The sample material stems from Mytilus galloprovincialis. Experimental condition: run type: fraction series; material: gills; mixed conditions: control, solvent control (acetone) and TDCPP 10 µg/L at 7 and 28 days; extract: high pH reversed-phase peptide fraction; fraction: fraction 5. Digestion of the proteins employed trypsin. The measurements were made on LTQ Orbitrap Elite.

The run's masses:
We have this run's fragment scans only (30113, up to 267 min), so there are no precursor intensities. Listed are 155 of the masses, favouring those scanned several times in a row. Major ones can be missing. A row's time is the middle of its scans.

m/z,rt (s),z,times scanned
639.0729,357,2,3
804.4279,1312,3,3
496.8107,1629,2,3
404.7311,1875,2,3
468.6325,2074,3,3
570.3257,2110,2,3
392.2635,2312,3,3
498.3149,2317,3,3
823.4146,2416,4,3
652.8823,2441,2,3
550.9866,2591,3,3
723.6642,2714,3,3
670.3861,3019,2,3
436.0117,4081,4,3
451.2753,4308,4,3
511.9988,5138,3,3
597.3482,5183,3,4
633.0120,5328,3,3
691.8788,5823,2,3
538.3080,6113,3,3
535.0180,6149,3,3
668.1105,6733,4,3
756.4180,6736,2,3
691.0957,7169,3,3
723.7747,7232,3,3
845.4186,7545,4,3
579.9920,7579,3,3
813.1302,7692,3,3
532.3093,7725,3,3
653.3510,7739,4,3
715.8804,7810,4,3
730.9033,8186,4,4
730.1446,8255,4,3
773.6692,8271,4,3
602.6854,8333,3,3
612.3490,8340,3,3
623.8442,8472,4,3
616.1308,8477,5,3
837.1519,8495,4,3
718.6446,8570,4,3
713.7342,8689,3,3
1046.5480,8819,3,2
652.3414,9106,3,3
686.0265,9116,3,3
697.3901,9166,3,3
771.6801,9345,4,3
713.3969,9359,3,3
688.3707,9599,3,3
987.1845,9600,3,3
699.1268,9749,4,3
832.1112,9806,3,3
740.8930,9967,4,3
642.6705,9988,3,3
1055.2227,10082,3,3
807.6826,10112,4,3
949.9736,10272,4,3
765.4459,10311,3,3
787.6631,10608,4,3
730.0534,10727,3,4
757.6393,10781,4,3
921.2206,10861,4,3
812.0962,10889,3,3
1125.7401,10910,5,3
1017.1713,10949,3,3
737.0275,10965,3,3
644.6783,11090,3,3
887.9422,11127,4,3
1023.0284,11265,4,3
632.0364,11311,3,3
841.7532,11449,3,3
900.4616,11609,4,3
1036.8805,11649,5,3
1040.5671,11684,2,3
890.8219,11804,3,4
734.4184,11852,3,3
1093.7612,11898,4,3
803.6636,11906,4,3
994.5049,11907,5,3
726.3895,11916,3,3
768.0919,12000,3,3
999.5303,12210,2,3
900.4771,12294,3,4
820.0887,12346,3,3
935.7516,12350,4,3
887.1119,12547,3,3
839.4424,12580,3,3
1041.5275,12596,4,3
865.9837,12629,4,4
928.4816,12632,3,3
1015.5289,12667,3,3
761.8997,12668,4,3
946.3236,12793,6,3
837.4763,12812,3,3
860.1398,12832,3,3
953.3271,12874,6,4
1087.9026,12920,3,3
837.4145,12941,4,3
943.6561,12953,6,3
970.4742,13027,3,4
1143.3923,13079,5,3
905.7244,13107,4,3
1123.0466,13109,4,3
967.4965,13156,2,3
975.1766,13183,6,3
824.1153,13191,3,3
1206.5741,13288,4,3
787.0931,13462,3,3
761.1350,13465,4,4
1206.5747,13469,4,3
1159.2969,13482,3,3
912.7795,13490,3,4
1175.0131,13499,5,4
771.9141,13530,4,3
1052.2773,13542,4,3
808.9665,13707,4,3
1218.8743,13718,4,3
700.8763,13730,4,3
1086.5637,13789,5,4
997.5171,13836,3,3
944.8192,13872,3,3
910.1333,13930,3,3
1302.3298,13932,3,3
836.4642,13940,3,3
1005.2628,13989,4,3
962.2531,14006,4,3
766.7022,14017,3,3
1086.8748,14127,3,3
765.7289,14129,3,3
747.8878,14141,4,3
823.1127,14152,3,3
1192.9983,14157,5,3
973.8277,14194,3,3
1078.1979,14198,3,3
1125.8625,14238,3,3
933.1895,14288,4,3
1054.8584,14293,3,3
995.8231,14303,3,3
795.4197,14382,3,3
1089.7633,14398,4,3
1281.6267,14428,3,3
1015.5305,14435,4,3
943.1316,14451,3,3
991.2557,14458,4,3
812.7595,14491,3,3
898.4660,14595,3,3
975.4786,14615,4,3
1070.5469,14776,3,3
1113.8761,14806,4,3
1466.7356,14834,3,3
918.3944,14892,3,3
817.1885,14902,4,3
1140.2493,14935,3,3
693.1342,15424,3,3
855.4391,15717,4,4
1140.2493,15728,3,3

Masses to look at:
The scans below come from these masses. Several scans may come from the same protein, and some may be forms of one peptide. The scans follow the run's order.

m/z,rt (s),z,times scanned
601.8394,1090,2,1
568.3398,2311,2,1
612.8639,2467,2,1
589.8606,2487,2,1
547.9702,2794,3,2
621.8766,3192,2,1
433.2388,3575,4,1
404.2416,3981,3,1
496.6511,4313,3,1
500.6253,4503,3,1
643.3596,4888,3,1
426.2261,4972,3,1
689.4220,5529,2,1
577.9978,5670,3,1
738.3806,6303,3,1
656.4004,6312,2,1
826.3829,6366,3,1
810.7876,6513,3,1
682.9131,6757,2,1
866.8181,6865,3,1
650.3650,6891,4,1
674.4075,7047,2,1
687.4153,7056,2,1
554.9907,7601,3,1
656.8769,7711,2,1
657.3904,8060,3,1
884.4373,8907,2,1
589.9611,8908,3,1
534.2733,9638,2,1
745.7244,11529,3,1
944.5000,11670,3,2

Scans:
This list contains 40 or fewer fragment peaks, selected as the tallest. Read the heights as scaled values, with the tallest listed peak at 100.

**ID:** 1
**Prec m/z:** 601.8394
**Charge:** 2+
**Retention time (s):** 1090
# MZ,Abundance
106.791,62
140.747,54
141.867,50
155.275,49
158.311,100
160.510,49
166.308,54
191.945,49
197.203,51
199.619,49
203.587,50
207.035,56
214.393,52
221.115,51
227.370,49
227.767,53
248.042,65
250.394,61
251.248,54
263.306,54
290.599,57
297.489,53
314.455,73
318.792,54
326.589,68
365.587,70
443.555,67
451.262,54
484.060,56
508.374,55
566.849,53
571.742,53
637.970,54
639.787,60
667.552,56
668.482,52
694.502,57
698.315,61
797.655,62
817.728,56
Peaks accounted for: none made
Possible peptides: no reliable match

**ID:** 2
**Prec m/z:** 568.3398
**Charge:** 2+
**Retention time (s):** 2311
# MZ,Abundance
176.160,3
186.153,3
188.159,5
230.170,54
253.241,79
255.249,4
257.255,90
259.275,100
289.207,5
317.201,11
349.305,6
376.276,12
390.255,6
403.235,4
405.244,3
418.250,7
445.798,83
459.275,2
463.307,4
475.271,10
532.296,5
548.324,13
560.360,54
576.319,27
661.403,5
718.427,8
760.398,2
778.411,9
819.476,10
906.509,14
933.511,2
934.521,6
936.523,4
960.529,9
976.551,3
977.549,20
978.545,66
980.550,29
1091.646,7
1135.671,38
Peaks accounted for: y1 +K[TMT6plex] (376.28) | y2 +S (463.31) | y3 +P (560.36) | y4 +T (661.40) | y5 +G (718.43) | y6 +T (819.48) | b1 +[TMT6plex]-S (317.20) | b2 +T (418.25) | b3 +G (475.27) | b4 +T (576.32) | b6 +PS (760.40) | a1 (289.21) | a2 (390.26) | a4 (548.32) | p (1135.67) | cleaved tag (230.17)
Possible peptides:
1) [TMT6plex]-STGTPSK[TMT6plex] (0.99)

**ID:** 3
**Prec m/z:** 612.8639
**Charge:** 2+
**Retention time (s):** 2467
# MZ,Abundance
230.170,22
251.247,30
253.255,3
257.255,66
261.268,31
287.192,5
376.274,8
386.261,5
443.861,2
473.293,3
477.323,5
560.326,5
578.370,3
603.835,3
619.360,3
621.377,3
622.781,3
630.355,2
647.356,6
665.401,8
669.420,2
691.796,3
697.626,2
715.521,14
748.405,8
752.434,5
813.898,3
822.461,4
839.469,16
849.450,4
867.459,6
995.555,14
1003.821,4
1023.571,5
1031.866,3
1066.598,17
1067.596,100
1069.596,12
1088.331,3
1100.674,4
Peaks accounted for: y1 +K[TMT6plex] (376.27) | y2 +T (477.32) | y3 +T (578.37) | y4 +S (665.40) | y5 +S (752.43) | y6 +S (839.47) | b1 +[TMT6plex]-G (287.19) | b2 +V (386.26) | b3 +S (473.29) | b4 +S (560.33) | b5 +S (647.36) | b6 +T (748.41) | b7 +T (849.45) | a5 (619.36) | cleaved tag (230.17)
Possible peptides:
1) [TMT6plex]-GVSSSTTK[TMT6plex] (0.99)

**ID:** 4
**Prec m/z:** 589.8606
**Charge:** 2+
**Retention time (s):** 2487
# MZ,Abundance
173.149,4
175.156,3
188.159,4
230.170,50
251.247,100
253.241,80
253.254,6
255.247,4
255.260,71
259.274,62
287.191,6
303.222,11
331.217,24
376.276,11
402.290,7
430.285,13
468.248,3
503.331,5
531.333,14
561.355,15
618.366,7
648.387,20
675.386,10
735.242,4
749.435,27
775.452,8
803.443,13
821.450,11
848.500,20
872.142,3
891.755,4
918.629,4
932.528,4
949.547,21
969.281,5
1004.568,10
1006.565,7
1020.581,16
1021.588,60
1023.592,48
Peaks accounted for: y1 +K[TMT6plex] (376.28) | y3 +GQ (561.36) | y4 +S (648.39) | y5 +T (749.44) | y6 +V (848.50) | b1 +[TMT6plex]-T (331.22) | b2 +V (430.29) | b3 +T (531.33) | b4 +S (618.37) | b5 +G (675.39) | b6 +Q (803.44) | a1 (303.22) | a2 (402.29) | a6 (775.45) | cleaved tag (230.17)
Possible peptides:
1) [TMT6plex]-TVTSGQK[TMT6plex] (0.99)

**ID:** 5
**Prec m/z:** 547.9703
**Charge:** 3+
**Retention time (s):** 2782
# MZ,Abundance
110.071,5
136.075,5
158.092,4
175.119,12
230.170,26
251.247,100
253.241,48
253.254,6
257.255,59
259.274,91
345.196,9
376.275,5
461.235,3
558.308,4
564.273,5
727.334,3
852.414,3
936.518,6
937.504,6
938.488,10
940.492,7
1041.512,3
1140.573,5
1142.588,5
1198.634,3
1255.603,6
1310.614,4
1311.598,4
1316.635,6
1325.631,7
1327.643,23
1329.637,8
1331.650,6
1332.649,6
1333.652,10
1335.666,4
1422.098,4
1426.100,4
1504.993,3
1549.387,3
Peaks accounted for: y1 +R (175.12) | y5 (564.27) | y6 +Y (727.33) | y8 +NK[TMT6plex] (1198.63) | b1 +[TMT6plex]-N[Deamidated] (345.20) | b3 +VN (558.31) | y1-NH3 (158.09) | imm(Y) (136.08) | cleaved tag (230.17)
Possible peptides:
1) [TMT6plex]-N[Deamidated]VNK[TMT6plex]YSSQSR (0.90)

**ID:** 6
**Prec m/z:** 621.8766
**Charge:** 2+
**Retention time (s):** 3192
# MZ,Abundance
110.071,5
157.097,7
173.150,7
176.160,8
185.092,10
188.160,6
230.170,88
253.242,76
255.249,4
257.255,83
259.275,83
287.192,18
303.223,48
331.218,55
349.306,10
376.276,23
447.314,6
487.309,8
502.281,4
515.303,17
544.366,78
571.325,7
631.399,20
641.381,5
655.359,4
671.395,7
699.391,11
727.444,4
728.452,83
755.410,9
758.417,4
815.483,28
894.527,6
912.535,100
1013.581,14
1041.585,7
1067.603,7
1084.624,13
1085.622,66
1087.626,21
Peaks accounted for: y1 +K[TMT6plex] (376.28) | y2 +A (447.31) | y3 +P (544.37) | y4 +S (631.40) | y5 +P (728.45) | y6 +S (815.48) | y7 +P (912.54) | b1 +[TMT6plex]-T (331.22) | b3 +PS (515.30) | b5 +PS (699.39) | y7-H2O (894.53) | a1 (303.22) | a3 (487.31) | a5 (671.40) | internal PS-CO (157.10) | internal PS (185.09) | cleaved tag (230.17)
Possible peptides:
1) [TMT6plex]-TPSPSPAK[TMT6plex] (0.99)

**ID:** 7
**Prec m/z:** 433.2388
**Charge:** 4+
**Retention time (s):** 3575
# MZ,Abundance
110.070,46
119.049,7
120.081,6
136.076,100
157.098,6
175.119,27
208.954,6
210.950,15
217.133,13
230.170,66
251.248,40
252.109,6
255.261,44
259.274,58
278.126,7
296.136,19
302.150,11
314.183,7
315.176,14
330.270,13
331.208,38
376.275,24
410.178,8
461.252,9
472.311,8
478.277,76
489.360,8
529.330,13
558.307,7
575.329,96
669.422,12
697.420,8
Peaks accounted for: y1 +R (175.12) | y3 +GV (331.21) | y4 +F (478.28) | y5 +P (575.33) | b3 +SAH (296.14) | b4 +N (410.18) | y3-NH3 (314.18) | y5-NH3 (558.31) | b3-H2O (278.13) | internal GV (157.10) | internal HN (252.11) | internal PFG (302.15) | internal NK[TMT6plex] (472.31) | internal NK[TMT6plex]G (529.33) | imm(H) (110.07) | imm(F) (120.08) | imm(Y) (136.08) | cleaved tag (230.17)
Possible peptides:
1) SAHNK[TMT6plex]GPAYPFGVR (0.99)

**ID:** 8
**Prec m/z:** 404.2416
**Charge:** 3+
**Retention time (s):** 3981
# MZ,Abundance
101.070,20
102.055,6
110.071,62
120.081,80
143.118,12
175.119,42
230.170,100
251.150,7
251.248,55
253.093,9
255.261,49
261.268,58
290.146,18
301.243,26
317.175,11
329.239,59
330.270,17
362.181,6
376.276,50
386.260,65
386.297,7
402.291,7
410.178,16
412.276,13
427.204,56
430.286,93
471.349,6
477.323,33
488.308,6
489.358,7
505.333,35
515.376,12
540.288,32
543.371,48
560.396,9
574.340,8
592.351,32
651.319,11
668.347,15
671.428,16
Peaks accounted for: y1 +R (175.12) | y2 +D (290.15) | y3 +H (427.20) | y4 +I (540.29) | y5 +Q (668.35) | b1 +[TMT6plex]-V (329.24) | b2 +T (430.29) | b3 +L (543.37) | b4 +Q (671.43) | y3-NH3 (410.18) | y5-NH3 (651.32) | b2-H2O (412.28) | a1 (301.24) | a2 (402.29) | a3 (515.38) | internal IH (251.15) | internal HD (253.09) | imm(Q) (101.07) | imm(H) (110.07) | cleaved tag (230.17)
Possible peptides:
1) [TMT6plex]-VTLQIHDR (0.99)

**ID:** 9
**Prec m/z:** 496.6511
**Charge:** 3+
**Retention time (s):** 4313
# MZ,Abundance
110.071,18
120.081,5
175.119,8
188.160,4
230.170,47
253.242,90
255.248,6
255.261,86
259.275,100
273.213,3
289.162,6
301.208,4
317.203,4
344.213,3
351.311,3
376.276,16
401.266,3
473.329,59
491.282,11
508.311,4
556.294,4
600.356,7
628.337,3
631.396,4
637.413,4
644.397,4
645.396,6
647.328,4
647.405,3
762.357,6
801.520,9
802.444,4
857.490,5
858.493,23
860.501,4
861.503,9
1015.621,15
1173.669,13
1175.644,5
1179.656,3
Peaks accounted for: y1 +K[TMT6plex] (376.28) | y2 +P (473.33) | y4++ +VD (344.21) | y5 +D (802.44) | b3 +[TMT6plex]-K[TMT6plex]VD (801.52) | b3++ (401.27) | b5 +VD (1015.62) | b5++ (508.31) | cleaved tag (230.17)
Possible peptides:
1) [TMT6plex]-K[TMT6plex]VDVDPK[TMT6plex] (0.95)

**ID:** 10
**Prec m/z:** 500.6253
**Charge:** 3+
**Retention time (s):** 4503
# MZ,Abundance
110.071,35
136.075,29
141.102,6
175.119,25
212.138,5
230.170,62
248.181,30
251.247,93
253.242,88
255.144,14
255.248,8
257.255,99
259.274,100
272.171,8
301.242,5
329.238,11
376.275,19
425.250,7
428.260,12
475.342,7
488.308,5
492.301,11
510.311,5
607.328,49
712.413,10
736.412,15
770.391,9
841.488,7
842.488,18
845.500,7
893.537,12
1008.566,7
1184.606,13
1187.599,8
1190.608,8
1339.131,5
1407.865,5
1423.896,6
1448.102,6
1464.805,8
Peaks accounted for: y1 +R (175.12) | y2 +P (272.17) | y5 +YTK[TMT6plex] (893.54) | y6 +N[Deamidated] (1008.57) | b1 +[TMT6plex]-V (329.24) | b2 +Y (492.30) | b3 +N[Deamidated] (607.33) | b4 +Y (770.39) | y2-NH3 (255.14) | a1 (301.24) | imm(Y) (136.08) | cleaved tag (230.17)
Possible peptides:
1) [TMT6plex]-VYN[Deamidated]YTK[TMT6plex]PR (0.99)

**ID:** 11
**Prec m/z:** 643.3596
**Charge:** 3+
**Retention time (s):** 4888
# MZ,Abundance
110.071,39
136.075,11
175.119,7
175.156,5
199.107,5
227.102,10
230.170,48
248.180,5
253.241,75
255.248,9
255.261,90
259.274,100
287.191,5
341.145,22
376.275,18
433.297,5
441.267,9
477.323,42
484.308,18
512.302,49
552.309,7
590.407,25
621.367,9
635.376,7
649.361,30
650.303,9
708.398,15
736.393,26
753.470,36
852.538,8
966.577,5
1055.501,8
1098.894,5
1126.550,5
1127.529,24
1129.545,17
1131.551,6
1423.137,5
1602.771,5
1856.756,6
Peaks accounted for: y1 +K[TMT6plex] (376.28) | y2 +T (477.32) | y3 +I (590.41) | y4 +Y (753.47) | y5 +V (852.54) | y6 +N (966.58) | b1 +[TMT6plex]-G (287.19) | b3 +PG (441.27) | b4 +A (512.30) | b5 +H (649.36) | b6 +S (736.39) | a4 (484.31) | a5 (621.37) | a6 (708.40) | internal PEN (341.15) | imm(H) (110.07) | imm(Y) (136.08) | cleaved tag (230.17)
Possible peptides:
1) [TMT6plex]-GPGAHSPENVYITK[TMT6plex] (0.99)

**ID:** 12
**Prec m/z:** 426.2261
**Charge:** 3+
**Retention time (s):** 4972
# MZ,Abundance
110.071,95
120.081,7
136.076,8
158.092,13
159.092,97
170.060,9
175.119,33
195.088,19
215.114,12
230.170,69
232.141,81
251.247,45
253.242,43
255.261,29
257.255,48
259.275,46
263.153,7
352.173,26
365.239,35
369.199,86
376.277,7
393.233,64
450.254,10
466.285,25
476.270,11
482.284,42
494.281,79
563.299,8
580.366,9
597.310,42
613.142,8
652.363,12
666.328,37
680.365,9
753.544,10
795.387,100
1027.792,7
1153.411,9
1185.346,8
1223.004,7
Peaks accounted for: y1 +R (175.12) | y2 +G (232.14) | y3 +H (369.20) | y4 +I (482.28) | y5 +D (597.31) | b1 +[TMT6plex]-Y (393.23) | b2 +T (494.28) | b3 +W (680.37) | b4 +D (795.39) | y1-NH3 (158.09) | y2-NH3 (215.11) | y3-NH3 (352.17) | b2-H2O (476.27) | a1 (365.24) | a2 (466.29) | a3 (652.36) | internal HG (195.09) | imm(H) (110.07) | imm(Y) (136.08) | imm(W) (159.09) | cleaved tag (230.17)
Possible peptides:
1) [TMT6plex]-YTWDIHGR (0.99)

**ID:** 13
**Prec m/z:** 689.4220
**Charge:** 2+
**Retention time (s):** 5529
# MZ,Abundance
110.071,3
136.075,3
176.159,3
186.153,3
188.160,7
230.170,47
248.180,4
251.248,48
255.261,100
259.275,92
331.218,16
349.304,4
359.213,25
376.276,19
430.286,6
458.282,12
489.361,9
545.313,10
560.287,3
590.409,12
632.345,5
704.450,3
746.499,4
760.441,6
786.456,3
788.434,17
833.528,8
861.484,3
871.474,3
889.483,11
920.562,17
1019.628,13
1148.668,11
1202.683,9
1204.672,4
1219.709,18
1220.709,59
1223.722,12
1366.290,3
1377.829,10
Peaks accounted for: y1 +K[TMT6plex] (376.28) | y2 +L (489.36) | y3 +T (590.41) | y5 +GV (746.50) | y6 +S (833.53) | y7 +S (920.56) | y8 +V (1019.63) | b1 +[TMT6plex]-E (359.21) | b2 +V (458.28) | b3 +S (545.31) | b4 +S (632.35) | b6 +GV (788.43) | b7 +T (889.48) | b7-H2O (871.47) | a1 (331.22) | a2 (430.29) | a6 (760.44) | a7 (861.48) | p (1377.83) | cleaved tag (230.17)
Possible peptides:
1) [TMT6plex]-EVSSGVTLK[TMT6plex] (0.98)

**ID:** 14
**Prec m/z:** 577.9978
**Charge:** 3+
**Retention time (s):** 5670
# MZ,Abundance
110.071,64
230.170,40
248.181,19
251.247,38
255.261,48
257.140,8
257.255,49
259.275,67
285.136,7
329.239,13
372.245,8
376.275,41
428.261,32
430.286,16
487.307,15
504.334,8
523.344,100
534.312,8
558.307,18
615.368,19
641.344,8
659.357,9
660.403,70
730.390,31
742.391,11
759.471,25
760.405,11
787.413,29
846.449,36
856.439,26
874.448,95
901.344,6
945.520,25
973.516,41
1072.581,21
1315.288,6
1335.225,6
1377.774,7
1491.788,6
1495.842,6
Peaks accounted for: y1 +K[TMT6plex] (376.28) | y2 +F (523.34) | y3 +H (660.40) | y4 +V (759.47) | b1 +[TMT6plex]-V (329.24) | b2 +T (430.29) | b3 +G (487.31) | b4 +Q (615.37) | b5 +D (730.39) | b6 +G (787.41) | b7 +S (874.45) | b8 +V (973.52) | b9 +V (1072.58) | b7-H2O (856.44) | a7 (846.45) | a8 (945.52) | internal HF-CO (257.14) | internal HF (285.14) | imm(H) (110.07) | cleaved tag (230.17)
Possible peptides:
1) [TMT6plex]-VTGQDGSVVHFK[TMT6plex] (0.99)

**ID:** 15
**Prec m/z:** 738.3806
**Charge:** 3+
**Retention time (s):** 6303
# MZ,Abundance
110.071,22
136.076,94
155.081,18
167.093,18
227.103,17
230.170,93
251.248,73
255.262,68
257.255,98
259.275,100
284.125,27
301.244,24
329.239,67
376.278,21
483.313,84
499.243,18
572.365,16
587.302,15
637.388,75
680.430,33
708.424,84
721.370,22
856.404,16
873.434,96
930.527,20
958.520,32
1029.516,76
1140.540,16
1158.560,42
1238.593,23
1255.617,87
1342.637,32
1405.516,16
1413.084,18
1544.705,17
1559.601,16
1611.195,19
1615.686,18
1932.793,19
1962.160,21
Peaks accounted for: y4 (587.30) | y7 +GQT (873.43) | y9 +GV (1029.52) | y10 +E (1158.56) | y11 +P (1255.62) | y12 +S (1342.64) | b1 +[TMT6plex]-V (329.24) | b3 +PG (483.31) | b5 +PG (637.39) | b6 +A (708.42) | b8 +YS (958.52) | y3-NH3 (499.24) | y7-NH3 (856.40) | y10-H2O (1140.54) | y11-NH3 (1238.59) | a1 (301.24) | a6 (680.43) | a8 (930.53) | internal PG (155.08) | internal PE (227.10) | internal PEG (284.13) | imm(H) (110.07) | imm(Y) (136.08) | cleaved tag (230.17)
Possible peptides:
1) [TMT6plex]-VPGPGAYSPEGVGQTAH[Carbamidomethyl]FR (0.70)

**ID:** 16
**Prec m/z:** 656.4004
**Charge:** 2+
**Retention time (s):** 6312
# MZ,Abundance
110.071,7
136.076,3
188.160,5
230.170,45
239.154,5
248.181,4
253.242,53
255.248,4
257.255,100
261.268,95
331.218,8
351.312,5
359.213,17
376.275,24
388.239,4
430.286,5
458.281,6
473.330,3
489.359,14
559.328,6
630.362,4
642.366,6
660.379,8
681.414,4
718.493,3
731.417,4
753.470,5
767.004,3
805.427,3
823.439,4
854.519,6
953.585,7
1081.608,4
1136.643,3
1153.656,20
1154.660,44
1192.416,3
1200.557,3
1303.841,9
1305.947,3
Peaks accounted for: y1 +K[TMT6plex] (376.28) | y2 +L (489.36) | y4 +TY (753.47) | y5 +T (854.52) | y6 +V (953.59) | b1 +[TMT6plex]-E (359.21) | b2 +V (458.28) | b3 +T (559.33) | b4 +T (660.38) | b5 +Y (823.44) | b4-H2O (642.37) | b5-H2O (805.43) | a1 (331.22) | a2 (430.29) | imm(Y) (136.08) | cleaved tag (230.17)
Possible peptides:
1) [TMT6plex]-EVTTYLK[TMT6plex] (0.99)

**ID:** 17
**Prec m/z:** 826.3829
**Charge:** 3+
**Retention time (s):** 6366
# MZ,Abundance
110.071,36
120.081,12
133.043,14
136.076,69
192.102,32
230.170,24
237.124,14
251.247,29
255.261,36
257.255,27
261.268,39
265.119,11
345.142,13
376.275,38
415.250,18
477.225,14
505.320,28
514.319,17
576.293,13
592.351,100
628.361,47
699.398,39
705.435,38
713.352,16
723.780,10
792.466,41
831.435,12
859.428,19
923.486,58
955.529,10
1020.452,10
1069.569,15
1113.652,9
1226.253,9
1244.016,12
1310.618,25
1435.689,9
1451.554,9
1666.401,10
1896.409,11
Peaks accounted for: y4 (477.23) | y5 +V (576.29) | y6 +H (713.35) | y8 +PL (923.49) | b2 +[TMT6plex]-AN (415.25) | b3 +V (514.32) | b4 +N (628.36) | b5 +A (699.40) | b6 +C[Carbamidomethyl] (859.43) | a6 (831.44) | imm(H) (110.07) | imm(F) (120.08) | imm(C(cam)) (133.04) | cleaved tag (230.17)
Possible peptides:
1) [TMT6plex]-ANVNAC[Carbamidomethyl]C[Carbamidomethyl]FDGN[Deamidated]TPLHVAC[Carbamidomethyl]AR (0.75)
2) [TMT6plex]-ANVNAC[Carbamidomethyl]C[Carbamidomethyl]FDGNTPLHVAC[Carbamidomethyl]AR via the M+1 peak (0.15)
The extra dalton could be deamidation or an isotope peak.

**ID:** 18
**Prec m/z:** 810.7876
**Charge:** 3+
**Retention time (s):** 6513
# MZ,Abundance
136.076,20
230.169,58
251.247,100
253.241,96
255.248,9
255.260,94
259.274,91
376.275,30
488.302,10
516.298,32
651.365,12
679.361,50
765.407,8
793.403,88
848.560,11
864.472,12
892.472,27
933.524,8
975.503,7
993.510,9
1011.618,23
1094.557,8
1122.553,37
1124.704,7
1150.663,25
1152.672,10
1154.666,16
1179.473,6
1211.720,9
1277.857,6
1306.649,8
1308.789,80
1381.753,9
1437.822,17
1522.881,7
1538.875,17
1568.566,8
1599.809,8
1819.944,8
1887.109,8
Peaks accounted for: y1 +K[TMT6plex] (376.28) | y3 +K[TMT6plex]D (848.56) | y4 +Y (1011.62) | y5 +I (1124.70) | y6 +S (1211.72) | y7 +P (1308.79) | y8 +E (1437.82) | y9 +T (1538.88) | b4 (516.30) | b5 +Y (679.36) | b6 +N (793.40) | b7 +V (892.47) | b8 +T (993.51) | b9 +E (1122.55) | b11 +PS (1306.65) | b8-H2O (975.50) | a4 (488.30) | a5 (651.37) | a6 (765.41) | a7 (864.47) | internal PSIYK[TMT6plex]D (933.52) | imm(Y) (136.08) | cleaved tag (230.17)
Possible peptides:
1) [TMT6plex]-GAGTYNVTEPSIYK[TMT6plex]DK[TMT6plex] (0.99)

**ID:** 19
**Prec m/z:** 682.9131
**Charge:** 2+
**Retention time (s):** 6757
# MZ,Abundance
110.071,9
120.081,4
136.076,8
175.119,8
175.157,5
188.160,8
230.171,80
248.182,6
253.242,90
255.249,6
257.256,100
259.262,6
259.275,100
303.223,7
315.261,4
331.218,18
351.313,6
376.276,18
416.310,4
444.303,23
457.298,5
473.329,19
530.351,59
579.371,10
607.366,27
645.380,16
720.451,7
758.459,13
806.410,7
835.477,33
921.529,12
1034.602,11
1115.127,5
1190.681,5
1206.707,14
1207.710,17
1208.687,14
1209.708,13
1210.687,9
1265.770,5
Peaks accounted for: y1 +K[TMT6plex] (376.28) | y2 +P (473.33) | y3 +G (530.35) | y4 +D (645.38) | y5 +I (758.46) | y6 +Y (921.53) | y7 +L (1034.60) | b1 +[TMT6plex]-T (331.22) | b2 +L (444.30) | b3 +Y (607.37) | b4 +I (720.45) | b5 +D (835.48) | a1 (303.22) | a2 (416.31) | a3 (579.37) | imm(Y) (136.08) | cleaved tag (230.17)
Possible peptides:
1) [TMT6plex]-TLYIDGPK[TMT6plex] (0.99)

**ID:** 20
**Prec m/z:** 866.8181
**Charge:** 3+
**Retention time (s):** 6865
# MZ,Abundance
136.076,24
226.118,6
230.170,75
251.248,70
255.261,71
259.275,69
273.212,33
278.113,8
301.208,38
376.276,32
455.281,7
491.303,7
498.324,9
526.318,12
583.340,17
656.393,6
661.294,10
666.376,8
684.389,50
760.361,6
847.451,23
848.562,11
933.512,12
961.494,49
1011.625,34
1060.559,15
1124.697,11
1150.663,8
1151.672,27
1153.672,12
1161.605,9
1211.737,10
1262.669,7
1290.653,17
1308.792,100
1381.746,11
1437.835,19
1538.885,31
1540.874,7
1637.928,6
Against scan 18, this peptide measures about 168.09 Da heavier. Shared peaks include scan 18's y1, y3, y4, y5, y6, y7, y8 and y9. Shifted by that mass: scan 18's b4 to 684.39 (b6 here), b5 to 847.45 (b7 here), b6 to 961.49 (b8 here), b7 to 1060.56 (b9 here), b8 to 1161.61 (b10 here).
Peaks accounted for: y1 +K[TMT6plex] (376.28) | y2 +D (491.30) | y3 +K[TMT6plex] (848.56) | y4 +Y (1011.63) | y5 +I (1124.70) | y6 +S (1211.74) | y7 +P (1308.79) | y8 +E (1437.84) | y9 +T (1538.89) | b1 +[TMT6plex]-A (301.21) | b3 +PG (455.28) | b4 +A (526.32) | b5 +G (583.34) | b6 +T (684.39) | b7 +Y (847.45) | b8 +N (961.49) | b9 +V (1060.56) | b10 +T (1161.61) | b11 +E (1290.65) | b6-H2O (666.38) | a1 (273.21) | a4 (498.32) | a6 (656.39) | internal PGA (226.12) | internal YN (278.11) | imm(Y) (136.08) | cleaved tag (230.17)
Possible peptides:
1) [TMT6plex]-APGAGTYNVTEPSIYK[TMT6plex]DK[TMT6plex] (0.99)

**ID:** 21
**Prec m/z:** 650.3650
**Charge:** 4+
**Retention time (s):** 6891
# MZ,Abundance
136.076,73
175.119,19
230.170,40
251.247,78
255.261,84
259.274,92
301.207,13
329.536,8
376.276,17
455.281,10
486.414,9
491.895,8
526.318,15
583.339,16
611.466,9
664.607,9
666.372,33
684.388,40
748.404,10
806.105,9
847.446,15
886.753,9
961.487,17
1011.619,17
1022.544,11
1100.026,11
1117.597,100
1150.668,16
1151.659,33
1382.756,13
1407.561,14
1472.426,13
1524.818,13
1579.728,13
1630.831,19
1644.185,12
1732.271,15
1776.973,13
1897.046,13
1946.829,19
Same neutral mass as scan 20, in a different charge state and at about the same time. Shared peaks include scan 20's b3, b4, b5, b6, b7, b8, y1 and y4.
Peaks accounted for: y1 +K[TMT6plex] (376.28) | y4 +YK[TMT6plex]D (1011.62) | b1 +[TMT6plex]-A (301.21) | b3 +PG (455.28) | b4 +A (526.32) | b5 +G (583.34) | b6 +T (684.39) | b7 +Y (847.45) | b8 +N (961.49) | y12-H2O (1897.05) | b6-H2O (666.37) | imm(Y) (136.08) | cleaved tag (230.17)
Possible peptides:
1) [TMT6plex]-APGAGTYNVTEPSIYK[TMT6plex]DK[TMT6plex] (0.99)

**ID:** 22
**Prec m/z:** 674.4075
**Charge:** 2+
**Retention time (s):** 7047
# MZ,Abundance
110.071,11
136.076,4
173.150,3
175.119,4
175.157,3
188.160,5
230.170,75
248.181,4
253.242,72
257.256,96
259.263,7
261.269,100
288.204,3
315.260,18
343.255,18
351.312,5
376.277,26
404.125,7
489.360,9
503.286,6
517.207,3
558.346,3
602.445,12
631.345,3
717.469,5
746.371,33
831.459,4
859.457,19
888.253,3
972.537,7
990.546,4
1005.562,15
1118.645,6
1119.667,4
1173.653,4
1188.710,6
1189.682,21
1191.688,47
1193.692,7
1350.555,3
Peaks accounted for: y1 +K[TMT6plex] (376.28) | y2 +I (489.36) | y3 +L (602.45) | y4 +D (717.47) | y6 +C[Carbamidomethyl]Q (1005.56) | b1 +[TMT6plex]-I (343.26) | b2 +C[Carbamidomethyl] (503.29) | b3 +Q (631.35) | b4 +D (746.37) | b5 +L (859.46) | b6 +I (972.54) | a1 (315.26) | a5 (831.46) | internal C[Carbamidomethyl]QD (404.13) | internal C[Carbamidomethyl]QDL (517.21) | cleaved tag (230.17)
Possible peptides:
1) [TMT6plex]-IC[Carbamidomethyl]QDLIK[TMT6plex] (0.98)

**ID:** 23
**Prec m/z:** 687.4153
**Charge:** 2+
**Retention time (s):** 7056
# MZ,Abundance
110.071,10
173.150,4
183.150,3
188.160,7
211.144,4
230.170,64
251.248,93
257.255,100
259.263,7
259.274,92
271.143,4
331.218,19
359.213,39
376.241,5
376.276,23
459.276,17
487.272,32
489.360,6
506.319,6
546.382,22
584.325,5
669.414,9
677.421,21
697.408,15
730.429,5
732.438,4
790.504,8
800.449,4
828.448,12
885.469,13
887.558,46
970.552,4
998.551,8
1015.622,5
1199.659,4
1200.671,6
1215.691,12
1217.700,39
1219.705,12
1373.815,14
Peaks accounted for: y1 +K[TMT6plex] (376.28) | y2 +L (489.36) | y3 +G (546.38) | y4 +M (677.42) | y5 +L (790.50) | y6 +P (887.56) | y7 +Q (1015.62) | b1 +[TMT6plex]-E (359.21) | b2 +Q (487.27) | b3 +P (584.33) | b4 +L (697.41) | b5 +M (828.45) | b6 +G (885.47) | b7 +L (998.55) | a1 (331.22) | a2 (459.28) | a4 (669.41) | a5 (800.45) | p (1373.82) | cleaved tag (230.17)
Possible peptides:
1) [TMT6plex]-EQPLMGLK[TMT6plex] (0.99)

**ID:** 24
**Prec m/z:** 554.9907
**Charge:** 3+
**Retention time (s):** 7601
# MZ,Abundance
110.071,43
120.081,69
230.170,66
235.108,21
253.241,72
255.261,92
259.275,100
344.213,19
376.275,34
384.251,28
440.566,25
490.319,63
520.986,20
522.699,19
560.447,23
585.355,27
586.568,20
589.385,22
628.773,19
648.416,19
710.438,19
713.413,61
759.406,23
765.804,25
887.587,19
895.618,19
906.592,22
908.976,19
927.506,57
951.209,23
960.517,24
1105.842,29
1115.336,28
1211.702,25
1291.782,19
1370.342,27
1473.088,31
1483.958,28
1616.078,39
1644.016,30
Peaks accounted for: y1 +K[TMT6plex] (376.28) | y2 +N (490.32) | y3 +V (589.39) | b1 +[TMT6plex]-N (344.21) | b3 +IQ (585.36) | b5 +AG (713.41) | b7 +VD (927.51) | imm(F) (120.08) | cleaved tag (230.17)
Possible peptides:
1) [TMT6plex]-NIQAGVDFVNK[TMT6plex] (0.99)

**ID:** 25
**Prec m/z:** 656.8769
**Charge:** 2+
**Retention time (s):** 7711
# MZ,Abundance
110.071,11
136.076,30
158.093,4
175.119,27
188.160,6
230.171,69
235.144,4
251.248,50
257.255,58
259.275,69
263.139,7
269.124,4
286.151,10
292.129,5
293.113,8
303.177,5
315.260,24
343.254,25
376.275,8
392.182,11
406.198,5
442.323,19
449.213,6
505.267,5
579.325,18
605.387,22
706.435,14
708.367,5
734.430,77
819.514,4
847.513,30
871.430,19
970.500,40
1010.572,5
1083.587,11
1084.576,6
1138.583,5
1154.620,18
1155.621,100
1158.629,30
Peaks accounted for: y1 +R (175.12) | y2 +Q (303.18) | y4 +LY (579.33) | y5 +E (708.37) | y6 +Y (871.43) | y7 +V (970.50) | b1 +[TMT6plex]-I (343.25) | b2 +V (442.32) | b3 +Y (605.39) | b4 +E (734.43) | b5 +L (847.51) | b6 +Y (1010.57) | y1-NH3 (158.09) | y2-NH3 (286.15) | y3-NH3 (449.21) | a1 (315.26) | a4 (706.44) | a5 (819.51) | internal VY-CO (235.14) | internal VY (263.14) | internal YQ (292.13) | internal YE (293.11) | internal VYE (392.18) | internal YEL (406.20) | internal VYEL (505.27) | imm(Y) (136.08) | cleaved tag (230.17)
Possible peptides:
1) [TMT6plex]-IVYELYQR (0.99)

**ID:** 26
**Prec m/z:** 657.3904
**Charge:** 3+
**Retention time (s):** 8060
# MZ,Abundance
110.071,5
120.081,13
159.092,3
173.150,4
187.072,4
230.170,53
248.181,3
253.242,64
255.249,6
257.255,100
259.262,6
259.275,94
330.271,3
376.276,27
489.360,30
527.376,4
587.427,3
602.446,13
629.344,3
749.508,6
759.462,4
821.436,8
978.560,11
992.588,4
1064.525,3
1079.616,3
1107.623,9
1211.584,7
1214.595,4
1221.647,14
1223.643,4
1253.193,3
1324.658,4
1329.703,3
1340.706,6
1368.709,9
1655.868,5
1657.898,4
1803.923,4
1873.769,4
Peaks accounted for: y1 +K[TMT6plex] (376.28) | y2 +L (489.36) | y3 +I (602.45) | y4 +F (749.51) | y6 +EN (992.59) | b1 +[TMT6plex]-K[TMT6plex] (587.43) | b4 +FED (978.56) | b5 +E (1107.62) | b6 +N (1221.65) | b7 +F (1368.71) | a5 (1079.62) | imm(F) (120.08) | cleaved tag (230.17)
Possible peptides:
1) [TMT6plex]-K[TMT6plex]FEDENFILK[TMT6plex] (0.99)

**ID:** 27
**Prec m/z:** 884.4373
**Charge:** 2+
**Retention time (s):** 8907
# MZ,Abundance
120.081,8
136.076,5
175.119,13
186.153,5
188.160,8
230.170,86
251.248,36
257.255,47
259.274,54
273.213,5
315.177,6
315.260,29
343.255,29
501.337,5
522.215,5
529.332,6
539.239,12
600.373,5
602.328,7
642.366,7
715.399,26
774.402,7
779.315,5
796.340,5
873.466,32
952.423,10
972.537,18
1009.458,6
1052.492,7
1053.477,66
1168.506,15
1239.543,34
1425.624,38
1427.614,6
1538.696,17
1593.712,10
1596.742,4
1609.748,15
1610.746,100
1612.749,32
Peaks accounted for: y1 +R (175.12) | y4 +C[Carbamidomethyl]FG (539.24) | y6 +QE (796.34) | y8 +GV (952.42) | y9 +T (1053.48) | y10 +D (1168.51) | y11 +A (1239.54) | y12 +W (1425.62) | b1 +[TMT6plex]-L (343.26) | b2 +W (529.33) | b3 +A (600.37) | b4 +D (715.40) | b6 +TG (873.47) | b7 +V (972.54) | y4-NH3 (522.22) | y6-NH3 (779.32) | a1 (315.26) | a2 (501.34) | imm(F) (120.08) | cleaved tag (230.17)
Possible peptides:
1) [TMT6plex]-LWADTGVQEC[Carbamidomethyl]FGR (0.99)

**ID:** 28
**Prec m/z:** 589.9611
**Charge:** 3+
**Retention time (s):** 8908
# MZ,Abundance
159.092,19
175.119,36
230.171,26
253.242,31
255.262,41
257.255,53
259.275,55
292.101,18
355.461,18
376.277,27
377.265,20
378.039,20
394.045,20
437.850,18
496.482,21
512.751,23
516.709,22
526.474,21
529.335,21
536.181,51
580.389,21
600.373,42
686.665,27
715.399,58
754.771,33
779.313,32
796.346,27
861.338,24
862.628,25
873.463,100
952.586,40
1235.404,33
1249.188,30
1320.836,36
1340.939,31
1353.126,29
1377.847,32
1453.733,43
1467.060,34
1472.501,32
The same neutral mass as scan 27, at another charge and at about the same time. Recurring here: scan 27's b2, b3, b4, b6, y1 and y6.
Peaks accounted for: y1 +R (175.12) | y6 (796.35) | b2 +[TMT6plex]-LW (529.34) | b3 +A (600.37) | b4 +D (715.40) | b6 +TG (873.46) | y6-NH3 (779.31) | imm(W) (159.09) | cleaved tag (230.17)
Possible peptides:
1) [TMT6plex]-LWADTGVQEC[Carbamidomethyl]FGR (0.99)

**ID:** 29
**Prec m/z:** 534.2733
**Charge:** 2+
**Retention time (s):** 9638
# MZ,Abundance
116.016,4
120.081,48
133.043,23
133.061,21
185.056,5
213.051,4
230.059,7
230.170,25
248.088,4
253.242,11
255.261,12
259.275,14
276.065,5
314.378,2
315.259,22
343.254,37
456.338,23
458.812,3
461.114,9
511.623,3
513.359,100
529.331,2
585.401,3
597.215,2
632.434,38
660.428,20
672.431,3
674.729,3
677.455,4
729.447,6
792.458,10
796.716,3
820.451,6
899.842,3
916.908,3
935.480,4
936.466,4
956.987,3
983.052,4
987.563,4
Peaks accounted for: y1 +N (133.06) | y2 +D (248.09) | b1 +[TMT6plex]-I (343.25) | b2 +L (456.34) | b3 +G (513.36) | b4 +F (660.43) | b5 +C[Carbamidomethyl] (820.45) | b6 +D (935.48) | a1 (315.26) | a4 (632.43) | a5 (792.46) | internal C[Carbamidomethyl]D (276.07) | imm(F) (120.08) | imm(C(cam)) (133.04) | cleaved tag (230.17)
Possible peptides:
1) [TMT6plex]-ILGFC[Carbamidomethyl]DN (0.98)

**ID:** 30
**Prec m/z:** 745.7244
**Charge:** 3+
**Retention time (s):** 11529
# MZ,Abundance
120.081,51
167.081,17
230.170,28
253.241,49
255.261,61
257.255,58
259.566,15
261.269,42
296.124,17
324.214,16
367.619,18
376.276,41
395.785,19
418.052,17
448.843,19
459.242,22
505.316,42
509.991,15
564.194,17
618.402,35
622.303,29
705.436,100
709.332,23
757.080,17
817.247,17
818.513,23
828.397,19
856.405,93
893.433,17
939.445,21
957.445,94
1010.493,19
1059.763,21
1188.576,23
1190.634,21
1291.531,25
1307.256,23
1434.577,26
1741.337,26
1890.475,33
Peaks accounted for: y1 +K[TMT6plex] (376.28) | y2 +E (505.32) | y3 +L (618.40) | y4 +S (705.44) | y5 +L (818.51) | b2 +[TMT6plex]-ND (459.24) | b3 +Y (622.30) | b4 +S (709.33) | b5 +F (856.41) | b6 +T (957.45) | b6-H2O (939.45) | imm(F) (120.08) | cleaved tag (230.17)
Possible peptides:
1) [TMT6plex]-NDYSFTPSEFLSLEK[TMT6plex] (0.99)

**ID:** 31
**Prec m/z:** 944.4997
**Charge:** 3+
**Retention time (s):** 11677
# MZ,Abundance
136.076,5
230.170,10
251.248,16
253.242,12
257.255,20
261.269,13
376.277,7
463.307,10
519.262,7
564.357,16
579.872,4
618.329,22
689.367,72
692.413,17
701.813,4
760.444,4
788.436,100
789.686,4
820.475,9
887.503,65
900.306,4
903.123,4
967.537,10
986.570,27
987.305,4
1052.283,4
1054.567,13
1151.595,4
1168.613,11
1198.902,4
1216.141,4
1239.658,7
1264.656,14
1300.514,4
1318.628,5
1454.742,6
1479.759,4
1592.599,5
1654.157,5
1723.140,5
Peaks accounted for: y1 +K[TMT6plex] (376.28) | y2 +S (463.31) | y3 +T (564.36) | y4 +Q (692.41) | y5 +Q (820.48) | y6 +F (967.54) | y7 +S (1054.57) | y8 +N (1168.61) | y9 +A (1239.66) | y11 +TN (1454.74) | b3 +[TMT6plex]-DSS (519.26) | b4 +V (618.33) | b5 +A (689.37) | b6 +V (788.44) | b7 +V (887.50) | b8 +V (986.57) | b10 +YD (1264.66) | y8-NH3 (1151.60) | a6 (760.44) | imm(Y) (136.08) | cleaved tag (230.17)
Possible peptides:
1) [TMT6plex]-DSSVAVVVYDITNANSFQQTSK[TMT6plex] (0.99)

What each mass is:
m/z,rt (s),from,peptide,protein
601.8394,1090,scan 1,not assigned,-
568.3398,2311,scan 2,[TMT6plex]-STGTPSK[TMT6plex],Endonuclease/exonuclease/phosphatase domain-containing protein (A0A8B6C964)
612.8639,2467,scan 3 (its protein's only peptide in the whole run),[TMT6plex]-GVSSSTTK[TMT6plex],RRM domain-containing protein (A0A8B6DTR2) (rests on one peptide)
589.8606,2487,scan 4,[TMT6plex]-TVTSGQK[TMT6plex],Outer dense fiber protein 3 (A0A8B6DJ12)
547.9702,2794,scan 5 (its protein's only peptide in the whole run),[TMT6plex]-N[Deamidated]VNK[TMT6plex]YSSQSR,C1q domain-containing protein (A0A8B6D3X0) (rests on one peptide)
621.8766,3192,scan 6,[TMT6plex]-TPSPSPAK[TMT6plex],Endonuclease/exonuclease/phosphatase domain-containing protein (A0A8B6C964)
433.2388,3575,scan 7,SAHNK[TMT6plex]GPAYPFGVR,Outer dense fiber protein 3 (A0A8B6DJ12)
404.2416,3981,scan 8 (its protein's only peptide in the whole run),[TMT6plex]-VTLQIHDR,Vitamin D3 24-hydroxylase (A0A8B6E6F6) (rests on one peptide)
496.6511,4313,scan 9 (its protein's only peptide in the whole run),[TMT6plex]-K[TMT6plex]VDVDPK[TMT6plex],Cilia- and flagella-associated protein 299 (A0A8B6FJS1) (rests on one peptide)
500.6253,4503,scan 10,[TMT6plex]-VYN[Deamidated]YTK[TMT6plex]PR,Outer dense fiber protein 3 (A0A8B6DJ12)
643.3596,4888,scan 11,[TMT6plex]-GPGAHSPENVYITK[TMT6plex],Outer dense fiber protein 3 (A0A8B6DJ12)
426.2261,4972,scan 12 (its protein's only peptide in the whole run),[TMT6plex]-YTWDIHGR,PLAT domain-containing protein (A0A8B6ER29) (rests on one peptide)
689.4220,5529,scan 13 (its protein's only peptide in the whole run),[TMT6plex]-EVSSGVTLK[TMT6plex],Blast:Frizzled-1 (A0A8B6DAZ0) (rests on one peptide)
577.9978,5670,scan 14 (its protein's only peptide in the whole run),[TMT6plex]-VTGQDGSVVHFK[TMT6plex],Small ubiquitin-related modifier (A0A8B6BTU3) (rests on one peptide)
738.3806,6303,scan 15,[TMT6plex]-VPGPGAYSPEGVGQTAH[Carbamidomethyl]FR (uncertain),"Outer dense fiber protein 3 (A0A8B6DJ12), if the peptide is right"
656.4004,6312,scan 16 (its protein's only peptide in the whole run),[TMT6plex]-EVTTYLK[TMT6plex],OTU domain-containing protein (A0A8B6DLX0) (rests on one peptide)
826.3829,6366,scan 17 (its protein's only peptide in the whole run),[TMT6plex]-ANVNAC[Carbamidomethyl]C[Carbamidomethyl]FDGN[Deamidated]TPLHVAC[Carbamidomethyl]AR (uncertain),Nuclear factor NF-kappa-B p105 subunit (A0A8B6CIP6) (rests on one peptide)
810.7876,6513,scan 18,[TMT6plex]-GAGTYNVTEPSIYK[TMT6plex]DK[TMT6plex],Outer dense fiber protein 3 (A0A8B6DJ12)
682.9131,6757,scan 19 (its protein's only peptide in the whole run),[TMT6plex]-TLYIDGPK[TMT6plex],Uncharacterized protein (A0A8B6FW63) (rests on one peptide)
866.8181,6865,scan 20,[TMT6plex]-APGAGTYNVTEPSIYK[TMT6plex]DK[TMT6plex],Outer dense fiber protein 3 (A0A8B6DJ12)
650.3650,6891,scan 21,[TMT6plex]-APGAGTYNVTEPSIYK[TMT6plex]DK[TMT6plex],Outer dense fiber protein 3 (A0A8B6DJ12)
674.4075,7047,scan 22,[TMT6plex]-IC[Carbamidomethyl]QDLIK[TMT6plex],Ras-related protein Rab-6A (A0A8B6CTB8)
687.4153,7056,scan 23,[TMT6plex]-EQPLMGLK[TMT6plex],Enkurin
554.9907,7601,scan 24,[TMT6plex]-NIQAGVDFVNK[TMT6plex],Malate dehydrogenase (A0A8B6C2Y2)
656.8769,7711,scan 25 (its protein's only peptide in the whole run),[TMT6plex]-IVYELYQR,Uncharacterized protein (A0A8B6D8U0) (rests on one peptide)
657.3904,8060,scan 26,[TMT6plex]-K[TMT6plex]FEDENFILK[TMT6plex],Peptidyl-prolyl cis-trans isomerase (A0A8B6GC78)
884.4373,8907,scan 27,[TMT6plex]-LWADTGVQEC[Carbamidomethyl]FGR,Guanine nucleotide-binding protein G(O) subunit alpha (A0A8B6BYM8)
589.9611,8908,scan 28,[TMT6plex]-LWADTGVQEC[Carbamidomethyl]FGR,Guanine nucleotide-binding protein G(O) subunit alpha (A0A8B6BYM8)
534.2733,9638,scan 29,[TMT6plex]-ILGFC[Carbamidomethyl]DN,Saposin (A0A8B6D0W8)
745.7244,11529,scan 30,[TMT6plex]-NDYSFTPSEFLSLEK[TMT6plex],Endonuclease/exonuclease/phosphatase domain-containing protein (A0A8B6C964)
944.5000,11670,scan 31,[TMT6plex]-DSSVAVVVYDITNANSFQQTSK[TMT6plex],Ras-related protein Rab-6A (A0A8B6CTB8)

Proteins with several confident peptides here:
- Scans 2, 6 and 30: 3 peptides of Endonuclease/exonuclease/phosphatase domain-containing protein (MGAL_10B017030, A0A8B6C964). These scans cover residues 123-129, 196-203 and 684-698 of its 994 residues.
- Scans 4, 7, 10, 11, 18, 20 and 21: 6 peptides of Outer dense fiber protein 3 (MGAL_10B080979, A0A8B6DJ12). These scans cover residues 2-9, 38-51, 147-153, 176-193 and 214-227 of its 252 residues. Scan 15 may belong here too.
- Scans 22 and 31: 2 peptides of Ras-related protein Rab-6A (MGAL_10B019254, A0A8B6CTB8). These scans cover residues 107-113 and 602-623 of its 725 residues.